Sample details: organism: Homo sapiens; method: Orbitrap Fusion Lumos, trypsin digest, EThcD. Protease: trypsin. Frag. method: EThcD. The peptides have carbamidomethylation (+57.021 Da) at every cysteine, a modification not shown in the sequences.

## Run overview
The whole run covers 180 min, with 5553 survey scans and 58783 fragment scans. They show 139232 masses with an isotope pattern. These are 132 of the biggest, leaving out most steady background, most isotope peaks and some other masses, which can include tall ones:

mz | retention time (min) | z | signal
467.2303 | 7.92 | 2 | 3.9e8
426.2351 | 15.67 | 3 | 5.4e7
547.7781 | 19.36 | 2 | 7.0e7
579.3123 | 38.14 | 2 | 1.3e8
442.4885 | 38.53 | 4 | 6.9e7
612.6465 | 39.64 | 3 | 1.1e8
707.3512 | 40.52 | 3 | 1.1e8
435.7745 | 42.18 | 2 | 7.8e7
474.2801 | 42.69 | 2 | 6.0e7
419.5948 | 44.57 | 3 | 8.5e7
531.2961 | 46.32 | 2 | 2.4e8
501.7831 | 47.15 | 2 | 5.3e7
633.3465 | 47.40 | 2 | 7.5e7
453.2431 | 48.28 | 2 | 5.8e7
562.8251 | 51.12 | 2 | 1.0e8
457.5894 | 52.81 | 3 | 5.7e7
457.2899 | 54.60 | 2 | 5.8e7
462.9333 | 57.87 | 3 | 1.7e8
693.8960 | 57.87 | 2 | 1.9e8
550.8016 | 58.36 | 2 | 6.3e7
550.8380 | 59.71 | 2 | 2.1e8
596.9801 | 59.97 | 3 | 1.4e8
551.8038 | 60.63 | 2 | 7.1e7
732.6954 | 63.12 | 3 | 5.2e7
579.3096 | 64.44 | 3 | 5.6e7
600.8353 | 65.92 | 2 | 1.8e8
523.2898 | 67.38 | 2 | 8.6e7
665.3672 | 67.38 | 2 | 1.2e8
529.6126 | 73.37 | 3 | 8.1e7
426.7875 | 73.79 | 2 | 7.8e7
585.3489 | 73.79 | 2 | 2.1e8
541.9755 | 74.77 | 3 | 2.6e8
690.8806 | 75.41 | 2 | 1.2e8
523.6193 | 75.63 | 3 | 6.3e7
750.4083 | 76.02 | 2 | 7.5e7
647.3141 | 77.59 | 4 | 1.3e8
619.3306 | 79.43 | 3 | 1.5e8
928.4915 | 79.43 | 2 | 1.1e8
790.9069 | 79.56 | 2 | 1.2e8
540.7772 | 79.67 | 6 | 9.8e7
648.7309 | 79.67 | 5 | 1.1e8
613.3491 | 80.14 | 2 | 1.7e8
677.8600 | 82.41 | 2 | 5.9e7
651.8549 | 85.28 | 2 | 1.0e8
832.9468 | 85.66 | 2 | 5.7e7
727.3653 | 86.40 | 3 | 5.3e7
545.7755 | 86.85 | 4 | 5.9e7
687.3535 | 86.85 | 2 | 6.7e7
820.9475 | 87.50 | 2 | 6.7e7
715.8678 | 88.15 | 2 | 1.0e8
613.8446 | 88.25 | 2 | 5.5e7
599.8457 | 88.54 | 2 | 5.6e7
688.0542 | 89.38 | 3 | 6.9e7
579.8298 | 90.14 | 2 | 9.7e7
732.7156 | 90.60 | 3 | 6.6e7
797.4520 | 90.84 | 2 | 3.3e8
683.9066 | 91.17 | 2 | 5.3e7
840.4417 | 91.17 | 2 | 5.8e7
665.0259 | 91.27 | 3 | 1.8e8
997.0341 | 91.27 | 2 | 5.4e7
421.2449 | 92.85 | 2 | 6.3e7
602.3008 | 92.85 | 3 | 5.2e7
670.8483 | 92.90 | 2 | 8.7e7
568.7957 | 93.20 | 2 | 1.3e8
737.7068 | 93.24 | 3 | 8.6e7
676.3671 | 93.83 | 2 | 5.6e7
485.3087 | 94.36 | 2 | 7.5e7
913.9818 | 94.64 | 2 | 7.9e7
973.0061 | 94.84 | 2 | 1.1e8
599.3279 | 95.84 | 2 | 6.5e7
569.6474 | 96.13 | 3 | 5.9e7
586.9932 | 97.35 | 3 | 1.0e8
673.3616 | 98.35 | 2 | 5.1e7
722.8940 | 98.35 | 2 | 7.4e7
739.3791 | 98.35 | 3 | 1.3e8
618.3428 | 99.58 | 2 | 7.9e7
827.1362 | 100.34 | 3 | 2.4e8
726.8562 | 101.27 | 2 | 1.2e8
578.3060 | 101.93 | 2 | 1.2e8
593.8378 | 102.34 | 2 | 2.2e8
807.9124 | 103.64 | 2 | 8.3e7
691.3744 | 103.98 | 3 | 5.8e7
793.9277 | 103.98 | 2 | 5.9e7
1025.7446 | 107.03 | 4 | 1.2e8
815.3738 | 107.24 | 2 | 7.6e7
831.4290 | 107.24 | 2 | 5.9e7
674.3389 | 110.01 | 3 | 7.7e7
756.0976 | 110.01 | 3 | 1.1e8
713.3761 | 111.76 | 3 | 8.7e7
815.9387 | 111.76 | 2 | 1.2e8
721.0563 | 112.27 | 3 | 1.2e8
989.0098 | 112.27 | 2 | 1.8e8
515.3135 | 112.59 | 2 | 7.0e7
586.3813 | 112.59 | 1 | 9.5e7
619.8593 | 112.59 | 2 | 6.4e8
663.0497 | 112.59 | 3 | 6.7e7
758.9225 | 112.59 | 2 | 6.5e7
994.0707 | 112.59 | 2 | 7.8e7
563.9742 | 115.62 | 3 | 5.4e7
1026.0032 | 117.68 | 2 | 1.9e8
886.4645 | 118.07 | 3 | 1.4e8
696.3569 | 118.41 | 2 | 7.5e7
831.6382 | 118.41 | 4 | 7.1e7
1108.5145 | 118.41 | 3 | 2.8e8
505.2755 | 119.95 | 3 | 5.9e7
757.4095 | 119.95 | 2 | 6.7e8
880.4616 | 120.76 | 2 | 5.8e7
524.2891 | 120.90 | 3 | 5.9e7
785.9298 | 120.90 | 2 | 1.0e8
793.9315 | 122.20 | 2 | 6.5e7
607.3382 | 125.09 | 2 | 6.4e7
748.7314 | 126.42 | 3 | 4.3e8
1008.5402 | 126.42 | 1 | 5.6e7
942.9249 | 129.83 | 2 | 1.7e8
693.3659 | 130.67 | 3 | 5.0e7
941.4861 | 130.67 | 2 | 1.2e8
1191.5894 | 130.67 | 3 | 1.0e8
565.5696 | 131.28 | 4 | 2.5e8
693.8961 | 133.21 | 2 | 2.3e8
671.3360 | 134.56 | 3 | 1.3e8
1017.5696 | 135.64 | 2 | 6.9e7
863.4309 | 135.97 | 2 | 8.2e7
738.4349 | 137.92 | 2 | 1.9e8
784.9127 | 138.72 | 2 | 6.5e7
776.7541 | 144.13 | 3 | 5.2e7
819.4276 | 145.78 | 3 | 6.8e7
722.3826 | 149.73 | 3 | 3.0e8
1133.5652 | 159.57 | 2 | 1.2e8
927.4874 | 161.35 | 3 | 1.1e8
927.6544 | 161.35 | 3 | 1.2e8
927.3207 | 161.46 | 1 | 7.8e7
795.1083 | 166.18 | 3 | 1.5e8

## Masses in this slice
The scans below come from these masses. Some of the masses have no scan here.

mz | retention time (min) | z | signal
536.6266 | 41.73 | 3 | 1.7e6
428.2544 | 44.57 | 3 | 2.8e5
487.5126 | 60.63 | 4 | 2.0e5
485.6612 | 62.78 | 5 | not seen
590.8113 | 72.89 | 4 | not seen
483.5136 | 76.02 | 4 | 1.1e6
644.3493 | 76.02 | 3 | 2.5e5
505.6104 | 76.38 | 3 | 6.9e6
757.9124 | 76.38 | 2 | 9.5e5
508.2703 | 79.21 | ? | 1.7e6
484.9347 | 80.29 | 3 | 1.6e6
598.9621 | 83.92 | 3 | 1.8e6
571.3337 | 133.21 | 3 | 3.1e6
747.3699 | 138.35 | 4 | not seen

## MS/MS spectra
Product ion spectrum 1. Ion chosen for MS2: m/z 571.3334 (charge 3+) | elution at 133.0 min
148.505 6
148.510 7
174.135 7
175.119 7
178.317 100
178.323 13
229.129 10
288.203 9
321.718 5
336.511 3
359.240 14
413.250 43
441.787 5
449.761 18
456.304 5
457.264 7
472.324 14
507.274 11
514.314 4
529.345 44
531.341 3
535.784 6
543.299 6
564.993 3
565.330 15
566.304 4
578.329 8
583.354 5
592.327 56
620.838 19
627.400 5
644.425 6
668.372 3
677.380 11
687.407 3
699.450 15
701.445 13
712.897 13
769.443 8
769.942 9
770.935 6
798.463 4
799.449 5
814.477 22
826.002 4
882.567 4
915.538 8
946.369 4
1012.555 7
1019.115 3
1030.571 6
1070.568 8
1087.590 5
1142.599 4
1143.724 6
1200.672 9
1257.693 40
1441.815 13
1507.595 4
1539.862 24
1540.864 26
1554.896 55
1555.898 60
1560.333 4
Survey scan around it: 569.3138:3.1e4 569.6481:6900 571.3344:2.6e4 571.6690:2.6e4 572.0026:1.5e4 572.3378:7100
Top hit: RFPIIGDVDGLGLALR [almost certain, 99%]
Marked peaks:
m/z 174.14: c(1)
m/z 175.12: y(1)
m/z 288.20: y(2)
m/z 321.72: y(6)++
m/z 359.24: y(3)
m/z 449.76: b(8)++
m/z 456.30: z(4)
m/z 472.32: y(4)
m/z 507.27: b(9)++
m/z 514.31: b(4)
m/z 529.35: y(5)
m/z 531.34: c(4)
m/z 535.78: b(10)++
m/z 543.30: y(11)++
m/z 565.33: prec-H2O+++
m/z 592.33: b(11)++
m/z 620.84: b(12)++
m/z 627.40: b(5)
m/z 644.43: c(5)
m/z 668.37: b(13)-H2O++
m/z 677.38: b(13)++
m/z 699.45: y(7)
m/z 701.45: c(6)
m/z 712.90: b(14)++
m/z 769.44: b(15)++
m/z 769.94: b(15)++ 13C
m/z 798.46: z(8)
m/z 799.45: b(7)
m/z 814.48: y(8)
m/z 915.54: c(8)
m/z 1012.56: z(10)
m/z 1030.57: c(9)
m/z 1070.57: b(10)
m/z 1087.59: c(10)
m/z 1200.67: c(11)
m/z 1257.69: c(12)
m/z 1441.82: c(14)
m/z 1539.86: z(15)
m/z 1540.86: z(15)+H
m/z 1554.90: c(15)
m/z 1555.90: c(15) 13C

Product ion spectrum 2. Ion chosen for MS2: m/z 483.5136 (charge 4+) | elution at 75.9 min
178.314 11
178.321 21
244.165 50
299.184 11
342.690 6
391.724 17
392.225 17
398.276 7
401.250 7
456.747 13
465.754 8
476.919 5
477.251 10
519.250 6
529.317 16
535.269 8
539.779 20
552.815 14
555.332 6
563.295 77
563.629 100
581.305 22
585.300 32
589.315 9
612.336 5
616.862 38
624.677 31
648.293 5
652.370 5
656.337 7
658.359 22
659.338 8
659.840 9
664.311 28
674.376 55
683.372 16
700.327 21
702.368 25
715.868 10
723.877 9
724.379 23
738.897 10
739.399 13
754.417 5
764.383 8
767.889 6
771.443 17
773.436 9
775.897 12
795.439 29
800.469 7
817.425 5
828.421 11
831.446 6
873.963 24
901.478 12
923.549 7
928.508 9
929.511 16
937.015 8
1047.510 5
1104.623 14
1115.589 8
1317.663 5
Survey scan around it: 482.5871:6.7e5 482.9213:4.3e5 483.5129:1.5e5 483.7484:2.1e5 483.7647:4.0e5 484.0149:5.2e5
Top hit: APLVMEIVPHKDEIDPK [almost certain, 99%]
Marked peaks:
m/z 244.17: y(2)
m/z 398.28: c(4)
m/z 465.75: y(16)++++
m/z 529.32: c(5)
m/z 539.78: y(9)++
m/z 552.82: c(10)++
m/z 563.30: b(15)+++
m/z 563.63: b(15)+++ 13C
m/z 581.31: z(10)++
m/z 585.30: z(5)
m/z 589.32: y(10)++
m/z 616.86: c(11)++
m/z 658.36: c(6)
m/z 674.38: c(12)++
m/z 700.33: z(6)
m/z 702.37: z(12)++
m/z 738.90: c(13)++
m/z 739.40: c(13)++ 13C
m/z 754.42: b(7)
m/z 767.89: z(13)++
m/z 771.44: c(7)
m/z 775.90: y(13)++
m/z 795.44: c(14)++
m/z 817.43: z(14)++
m/z 828.42: z(7)
m/z 873.96: z(15)++
m/z 901.48: c(16)++
m/z 1104.62: c(10)
Further peaks fit a co-eluting peptide: KPTGLDAVEWAMK [z=3] - y(4) 535.27, b(6) 612.34, y(5) 664.31, b(7) 683.37

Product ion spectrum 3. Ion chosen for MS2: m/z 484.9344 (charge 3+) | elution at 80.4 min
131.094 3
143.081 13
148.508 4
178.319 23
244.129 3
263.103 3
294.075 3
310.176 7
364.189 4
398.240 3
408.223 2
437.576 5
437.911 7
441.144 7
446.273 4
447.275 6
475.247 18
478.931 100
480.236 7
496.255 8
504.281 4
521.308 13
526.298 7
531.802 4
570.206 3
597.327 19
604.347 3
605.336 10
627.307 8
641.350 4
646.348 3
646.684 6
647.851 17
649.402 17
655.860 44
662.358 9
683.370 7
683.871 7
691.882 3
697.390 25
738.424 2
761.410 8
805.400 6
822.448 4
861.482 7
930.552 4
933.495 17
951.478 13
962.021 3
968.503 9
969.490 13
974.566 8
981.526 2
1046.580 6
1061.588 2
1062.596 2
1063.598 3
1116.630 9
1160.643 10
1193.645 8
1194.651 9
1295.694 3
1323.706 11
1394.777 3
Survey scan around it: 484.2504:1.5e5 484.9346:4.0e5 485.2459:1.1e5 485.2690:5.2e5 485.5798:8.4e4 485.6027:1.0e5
Top hit: AATFIKDPLWYK [almost certain, 99%]
Marked peaks:
m/z 131.09: z(1)
m/z 143.08: b(2)
m/z 244.13: b(3)
m/z 310.18: y(2)
m/z 408.22: c(4)
m/z 437.58: y(10)+++
m/z 437.91: y(10)+++ 13C
m/z 478.93: prec-H2O+++
m/z 480.24: z(3)
m/z 496.26: y(3)
m/z 504.28: b(5)
m/z 521.31: c(5)
m/z 531.80: y(8)++
m/z 597.33: z(9)++
m/z 605.34: y(9)++
m/z 647.85: z(10)++
m/z 649.40: c(6)
m/z 655.86: y(10)++
m/z 662.36: c(11)++
m/z 683.37: z(11)++
m/z 683.87: z(11)++ 13C
m/z 805.40: z(6)
m/z 861.48: c(8)
m/z 933.50: z(7)
m/z 974.57: c(9)
m/z 1046.58: z(8)
m/z 1062.60: y(8)
m/z 1063.60: y(8) 13C
m/z 1160.64: c(10)
m/z 1193.65: z(9)
m/z 1194.65: z(9)+H
m/z 1295.69: z(10)+H
m/z 1323.71: c(11)

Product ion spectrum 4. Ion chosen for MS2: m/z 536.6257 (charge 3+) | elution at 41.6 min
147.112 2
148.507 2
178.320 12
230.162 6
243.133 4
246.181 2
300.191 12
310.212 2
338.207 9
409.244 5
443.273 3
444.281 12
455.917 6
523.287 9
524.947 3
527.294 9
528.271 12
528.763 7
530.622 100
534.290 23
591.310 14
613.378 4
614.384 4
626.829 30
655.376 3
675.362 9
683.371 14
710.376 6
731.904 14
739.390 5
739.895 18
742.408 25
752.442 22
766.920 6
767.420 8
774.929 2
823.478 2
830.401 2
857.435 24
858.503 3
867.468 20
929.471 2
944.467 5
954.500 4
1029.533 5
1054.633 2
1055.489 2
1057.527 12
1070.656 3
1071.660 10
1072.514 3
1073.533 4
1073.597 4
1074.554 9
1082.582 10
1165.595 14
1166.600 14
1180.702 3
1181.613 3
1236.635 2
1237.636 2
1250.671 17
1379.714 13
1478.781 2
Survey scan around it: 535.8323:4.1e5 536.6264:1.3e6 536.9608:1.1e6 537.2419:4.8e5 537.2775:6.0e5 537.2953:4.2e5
Top hit: ELIANPSDKPAPEVK [almost certain, 99%]
Marked peaks:
m/z 147.11: y(1)
m/z 230.16: z(2)
m/z 243.13: b(2)
m/z 246.18: y(2)
m/z 338.21: b(3)-H2O
m/z 409.24: b(4)-H2O
m/z 443.27: c(4)-H
m/z 444.28: c(4)
m/z 455.92: y(13)+++
m/z 523.29: b(5)-H2O
m/z 527.29: z(5)
m/z 530.62: prec-H2O+++
m/z 534.29: y(10)++
m/z 591.31: y(11)++
m/z 626.83: y(12)++
m/z 655.38: c(6)
m/z 675.36: z(13)++
m/z 683.37: y(13)++
m/z 731.90: z(14)++
m/z 739.90: c(14)++
m/z 742.41: c(7)
m/z 752.44: z(7)
m/z 857.44: c(8)
m/z 867.47: z(8)
m/z 954.50: z(9)
m/z 1082.58: c(10)
m/z 1165.60: z(11)
m/z 1166.60: z(11)+H
m/z 1181.61: y(11)
m/z 1236.64: z(12)
m/z 1237.64: z(12)+H
m/z 1250.67: c(12)
m/z 1379.71: c(13)
m/z 1478.78: c(14)

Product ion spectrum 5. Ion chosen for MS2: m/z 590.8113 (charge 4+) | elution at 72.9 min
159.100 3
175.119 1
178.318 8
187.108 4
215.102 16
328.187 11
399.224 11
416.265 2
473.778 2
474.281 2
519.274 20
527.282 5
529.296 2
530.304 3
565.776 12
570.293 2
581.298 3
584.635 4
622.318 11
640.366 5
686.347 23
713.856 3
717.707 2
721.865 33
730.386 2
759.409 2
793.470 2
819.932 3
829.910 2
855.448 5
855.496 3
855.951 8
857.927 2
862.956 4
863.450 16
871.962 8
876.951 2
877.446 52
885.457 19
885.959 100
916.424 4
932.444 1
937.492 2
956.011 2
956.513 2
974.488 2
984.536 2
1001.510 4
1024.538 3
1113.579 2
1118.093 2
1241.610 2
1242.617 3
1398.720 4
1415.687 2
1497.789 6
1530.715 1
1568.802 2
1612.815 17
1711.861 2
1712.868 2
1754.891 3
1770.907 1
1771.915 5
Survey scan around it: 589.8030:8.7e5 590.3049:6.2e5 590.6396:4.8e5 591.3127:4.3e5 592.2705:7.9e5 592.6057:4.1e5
Top hit: TALGEGNTVNWPASDKFIKSPK [highly likely, 90%]
Marked peaks:
m/z 416.27: z(7)++
m/z 473.78: z(8)++
m/z 474.28: z(8)++ 13C
m/z 759.41: y(13)++
m/z 829.91: c(16)++
m/z 974.49: c(10)
m/z 1001.51: z(18)++
m/z 1415.69: c(14)
m/z 1530.72: c(15)

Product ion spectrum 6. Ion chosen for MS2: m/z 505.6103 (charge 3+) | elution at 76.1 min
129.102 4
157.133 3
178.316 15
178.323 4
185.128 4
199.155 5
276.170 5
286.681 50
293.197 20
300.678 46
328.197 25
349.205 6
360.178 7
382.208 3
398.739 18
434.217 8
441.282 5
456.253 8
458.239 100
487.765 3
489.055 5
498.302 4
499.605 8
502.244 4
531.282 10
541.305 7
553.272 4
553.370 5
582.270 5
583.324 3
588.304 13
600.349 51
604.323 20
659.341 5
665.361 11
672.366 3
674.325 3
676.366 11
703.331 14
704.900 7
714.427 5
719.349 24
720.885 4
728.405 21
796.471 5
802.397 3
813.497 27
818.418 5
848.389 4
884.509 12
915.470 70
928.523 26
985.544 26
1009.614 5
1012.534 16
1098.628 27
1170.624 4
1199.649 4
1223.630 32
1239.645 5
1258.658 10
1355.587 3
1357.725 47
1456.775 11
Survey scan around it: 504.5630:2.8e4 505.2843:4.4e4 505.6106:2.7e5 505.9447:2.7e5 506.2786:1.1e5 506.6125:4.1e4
Top hit: FKNPIPVDGICVR [almost certain, 99%]
Marked peaks:
m/z 276.17: b(2)
m/z 293.20: c(2)
m/z 300.68: b(5)++
m/z 349.21: b(6)++
m/z 360.18: y(6)++
m/z 398.74: b(7)++
m/z 434.22: y(3)
m/z 456.25: b(8)++
m/z 458.24: y(8)++
m/z 499.61: prec-H2O+++
m/z 531.28: z(4)
m/z 541.31: b(10)++
m/z 583.32: b(5)-NH3
m/z 588.30: z(5)
m/z 600.35: b(5)
m/z 604.32: y(5)
m/z 676.37: z(12)++
m/z 703.33: z(6)
m/z 714.43: c(6)
m/z 719.35: y(6)
m/z 796.47: b(7)
m/z 802.40: z(7)
m/z 813.50: c(7)
m/z 818.42: y(7)
m/z 915.47: y(8)
m/z 928.52: c(8)
m/z 985.54: c(9)
m/z 1012.53: z(9)
m/z 1098.63: c(10)
m/z 1223.63: z(11)
m/z 1239.65: y(11)
m/z 1258.66: c(11)
m/z 1357.73: c(12)

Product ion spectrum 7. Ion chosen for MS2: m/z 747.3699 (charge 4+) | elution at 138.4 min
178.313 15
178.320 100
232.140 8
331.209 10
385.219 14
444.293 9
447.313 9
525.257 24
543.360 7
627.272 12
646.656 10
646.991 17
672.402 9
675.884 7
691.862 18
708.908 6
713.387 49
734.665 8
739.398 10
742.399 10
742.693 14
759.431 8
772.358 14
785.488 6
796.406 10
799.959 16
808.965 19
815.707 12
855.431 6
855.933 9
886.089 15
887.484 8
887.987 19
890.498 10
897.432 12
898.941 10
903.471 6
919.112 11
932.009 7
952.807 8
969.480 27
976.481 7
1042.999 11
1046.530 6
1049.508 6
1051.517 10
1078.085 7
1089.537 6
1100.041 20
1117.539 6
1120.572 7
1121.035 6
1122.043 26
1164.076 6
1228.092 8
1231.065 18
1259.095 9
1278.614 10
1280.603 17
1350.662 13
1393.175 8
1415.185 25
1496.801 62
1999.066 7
Top hit: DRLMEQLYPDDDERDPNVIEVLVGR [almost certain, 99%]
Marked peaks:
m/z 232.14: y(2)
m/z 331.21: y(3)
m/z 385.22: b(3)
m/z 444.29: y(4)
m/z 525.26: b(8)++
m/z 543.36: y(5)
m/z 646.66: y(17)+++
m/z 646.99: y(17)+++ 13C
m/z 672.40: y(6)
m/z 675.88: z(12)++
m/z 734.67: b(18)+++
m/z 772.36: b(19)+++
m/z 785.49: y(7)
m/z 855.43: z(15)++
m/z 855.93: z(15)++ 13C
m/z 886.09: b(22)+++
m/z 903.47: c(7)
m/z 919.11: b(23)+++
m/z 969.48: y(17)++
m/z 1043.00: z(18)++
m/z 1049.51: b(8)
m/z 1228.09: z(21)++
m/z 1231.07: c(20)++
m/z 1278.61: c(10)
m/z 1280.60: c(21)++
m/z 1415.19: c(24)++

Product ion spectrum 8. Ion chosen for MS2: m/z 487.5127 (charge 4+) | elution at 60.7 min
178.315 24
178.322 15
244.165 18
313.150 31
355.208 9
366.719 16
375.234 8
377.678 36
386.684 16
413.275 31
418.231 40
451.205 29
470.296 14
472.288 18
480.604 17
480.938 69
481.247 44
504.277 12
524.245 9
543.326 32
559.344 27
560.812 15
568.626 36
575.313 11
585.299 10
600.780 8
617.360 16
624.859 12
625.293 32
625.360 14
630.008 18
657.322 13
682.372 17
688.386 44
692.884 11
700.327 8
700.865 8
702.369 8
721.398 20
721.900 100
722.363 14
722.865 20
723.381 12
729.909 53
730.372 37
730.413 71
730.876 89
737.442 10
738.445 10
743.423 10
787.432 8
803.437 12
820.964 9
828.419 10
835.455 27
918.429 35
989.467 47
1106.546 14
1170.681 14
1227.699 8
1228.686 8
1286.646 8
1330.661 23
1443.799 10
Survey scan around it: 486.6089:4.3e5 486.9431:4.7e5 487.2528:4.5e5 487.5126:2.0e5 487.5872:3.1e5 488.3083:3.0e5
Relative to scan 2, the neutral mass is about 16.00 Da heavier. Recurring here: that scan's y(2), z(5), z(6), z(7) and z(12)++. Moved by the same mass, divided by the ion's charge: that scan's b(15)+++ to 568.63, c(7) to 787.43, c(10)++ to 560.81, c(11)++ to 624.86, c(12)++ to 682.37.
Top hit: APLVM(ox)EIVPHKDEIDPK [highly likely, 90%]
Marked peaks:
m/z 244.17: y(2)
m/z 560.81: c(10)++
m/z 568.63: b(15)+++
m/z 585.30: z(5)
m/z 624.86: c(11)++
m/z 625.36: c(11)++ 13C
m/z 657.32: b(6)
m/z 682.37: c(12)++
m/z 700.33: z(6)
m/z 702.37: z(12)++
m/z 787.43: c(7)
m/z 803.44: c(14)++
m/z 828.42: z(7)

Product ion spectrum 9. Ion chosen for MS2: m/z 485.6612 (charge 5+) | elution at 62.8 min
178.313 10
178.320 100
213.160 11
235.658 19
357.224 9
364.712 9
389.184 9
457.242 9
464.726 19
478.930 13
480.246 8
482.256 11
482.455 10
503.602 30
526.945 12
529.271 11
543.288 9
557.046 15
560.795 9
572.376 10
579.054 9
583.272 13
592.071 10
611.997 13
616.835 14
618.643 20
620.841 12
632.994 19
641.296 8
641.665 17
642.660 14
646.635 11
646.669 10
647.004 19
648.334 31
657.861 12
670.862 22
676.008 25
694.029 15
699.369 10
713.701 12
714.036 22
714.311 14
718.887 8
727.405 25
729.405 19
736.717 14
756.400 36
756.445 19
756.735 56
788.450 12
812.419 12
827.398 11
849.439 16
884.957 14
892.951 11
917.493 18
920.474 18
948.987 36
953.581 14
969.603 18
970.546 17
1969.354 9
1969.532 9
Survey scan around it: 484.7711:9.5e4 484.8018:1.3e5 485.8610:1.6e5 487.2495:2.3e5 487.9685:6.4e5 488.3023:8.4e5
Top hit: ISQLISEEHGKTLEDAAGELKR [almost certain, 99%]
Marked peaks:
m/z 364.71: z(7)++
m/z 482.26: prec-NH3^5
m/z 482.46: prec-NH3^5 13C
m/z 503.60: z(14)+++
m/z 543.29: z(10)++
m/z 572.38: c(5)
m/z 618.64: z(17)+++
m/z 632.99: c(18)+++
m/z 657.86: z(12)++
m/z 670.86: c(12)++
m/z 676.01: c(19)+++
m/z 694.03: z(19)+++
m/z 699.37: y(19)+++
m/z 713.70: c(20)+++
m/z 714.04: c(20)+++ 13C
m/z 718.89: b(13)++
m/z 727.41: c(13)++
m/z 736.72: z(20)+++
m/z 756.40: c(21)+++
m/z 756.74: c(21)+++ 13C
m/z 788.45: c(7)
m/z 849.44: c(15)++
m/z 884.96: c(16)++
m/z 917.49: c(8)
m/z 920.47: c(17)++
m/z 948.99: c(18)++

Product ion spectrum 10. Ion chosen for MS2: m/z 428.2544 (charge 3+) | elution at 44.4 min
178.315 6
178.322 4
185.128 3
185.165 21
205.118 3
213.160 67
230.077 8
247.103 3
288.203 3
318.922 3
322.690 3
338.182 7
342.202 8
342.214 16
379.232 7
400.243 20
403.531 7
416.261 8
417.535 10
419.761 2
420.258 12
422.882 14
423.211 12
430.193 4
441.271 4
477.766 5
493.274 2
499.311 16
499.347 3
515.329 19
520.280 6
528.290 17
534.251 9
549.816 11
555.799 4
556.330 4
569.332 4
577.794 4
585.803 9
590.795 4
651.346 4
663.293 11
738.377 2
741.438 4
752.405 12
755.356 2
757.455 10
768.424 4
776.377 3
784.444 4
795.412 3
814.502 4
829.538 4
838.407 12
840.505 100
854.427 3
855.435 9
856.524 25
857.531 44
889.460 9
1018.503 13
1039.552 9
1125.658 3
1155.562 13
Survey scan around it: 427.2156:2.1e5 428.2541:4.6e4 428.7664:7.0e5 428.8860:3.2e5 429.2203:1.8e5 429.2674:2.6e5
Top hit: ALLGQLDTPAKR [less likely, 30%]
Marked peaks:
m/z 185.13: b(2)
m/z 288.20: z(2)+H
m/z 493.27: y(9)++
m/z 499.31: c(5)-H
m/z 549.82: y(10)++
m/z 556.33: z(5)
m/z 784.44: z(7)
m/z 1125.66: c(11)

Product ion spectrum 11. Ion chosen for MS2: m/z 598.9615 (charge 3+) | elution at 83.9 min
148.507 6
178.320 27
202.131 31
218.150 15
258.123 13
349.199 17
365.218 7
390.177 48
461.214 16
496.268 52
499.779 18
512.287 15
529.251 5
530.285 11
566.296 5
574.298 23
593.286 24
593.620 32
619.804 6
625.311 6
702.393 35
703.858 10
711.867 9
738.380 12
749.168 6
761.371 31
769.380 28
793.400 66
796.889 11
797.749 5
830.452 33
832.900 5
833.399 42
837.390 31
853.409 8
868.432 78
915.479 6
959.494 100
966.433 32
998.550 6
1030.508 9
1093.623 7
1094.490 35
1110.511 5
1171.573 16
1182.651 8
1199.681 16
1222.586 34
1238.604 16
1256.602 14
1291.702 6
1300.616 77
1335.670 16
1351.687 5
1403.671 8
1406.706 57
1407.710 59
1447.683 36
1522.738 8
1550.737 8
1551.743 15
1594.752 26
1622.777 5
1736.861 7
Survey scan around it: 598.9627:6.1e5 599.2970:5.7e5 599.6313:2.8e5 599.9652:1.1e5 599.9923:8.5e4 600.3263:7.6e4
Top hit: WADAIKQEDPEFFAK [almost certain, 99%]
Marked peaks:
m/z 202.13: z(2)
m/z 218.15: y(2)
m/z 258.12: b(2)
m/z 349.20: z(3)
m/z 365.22: y(3)
m/z 390.18: c(3)
m/z 461.21: c(4)
m/z 496.27: z(4)
m/z 512.29: y(4)
m/z 529.25: b(9)++
m/z 574.30: c(5)
m/z 593.29: prec-NH3+++
m/z 593.62: prec-NH3+++ 13C
m/z 619.80: y(10)++
m/z 625.31: z(5)
m/z 702.39: c(6)
m/z 703.86: z(12)++
m/z 711.87: y(12)++
m/z 738.38: y(6)
m/z 761.37: z(13)++
m/z 769.38: y(13)++
m/z 796.89: z(14)++
m/z 830.45: c(7)
m/z 833.40: c(14)++
m/z 837.39: z(7)
m/z 853.41: y(7)
m/z 959.49: c(8)
m/z 966.43: z(8)
m/z 1094.49: z(9)
m/z 1110.51: y(9)
m/z 1171.57: c(10)
m/z 1222.59: z(10)
m/z 1238.60: y(10)
m/z 1300.62: c(11)
m/z 1335.67: z(11)
m/z 1351.69: y(11)
m/z 1406.71: z(12)
m/z 1407.71: z(12)+H
m/z 1447.68: c(12)
m/z 1522.74: z(13)+H
m/z 1594.75: c(13)

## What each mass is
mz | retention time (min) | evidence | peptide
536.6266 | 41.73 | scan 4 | ELIANPSDKPAPEVK
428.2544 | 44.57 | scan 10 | ALLGQLDTPAKR (only a guess)
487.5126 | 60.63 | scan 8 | APLVM(ox)EIVPHKDEIDPK
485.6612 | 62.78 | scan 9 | ISQLISEEHGKTLEDAAGELKR
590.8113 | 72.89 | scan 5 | TALGEGNTVNWPASDKFIKSPK
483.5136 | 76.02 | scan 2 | APLVMEIVPHKDEIDPK
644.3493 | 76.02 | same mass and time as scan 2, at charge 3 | APLVMEIVPHKDEIDPK
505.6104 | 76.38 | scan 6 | FKNPIPVDGICVR
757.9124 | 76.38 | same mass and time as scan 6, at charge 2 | FKNPIPVDGICVR
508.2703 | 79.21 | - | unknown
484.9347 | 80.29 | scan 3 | AATFIKDPLWYK
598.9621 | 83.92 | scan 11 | WADAIKQEDPEFFAK
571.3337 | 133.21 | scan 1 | RFPIIGDVDGLGLALR
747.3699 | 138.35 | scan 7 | DRLMEQLYPDDDERDPNVIEVLVGR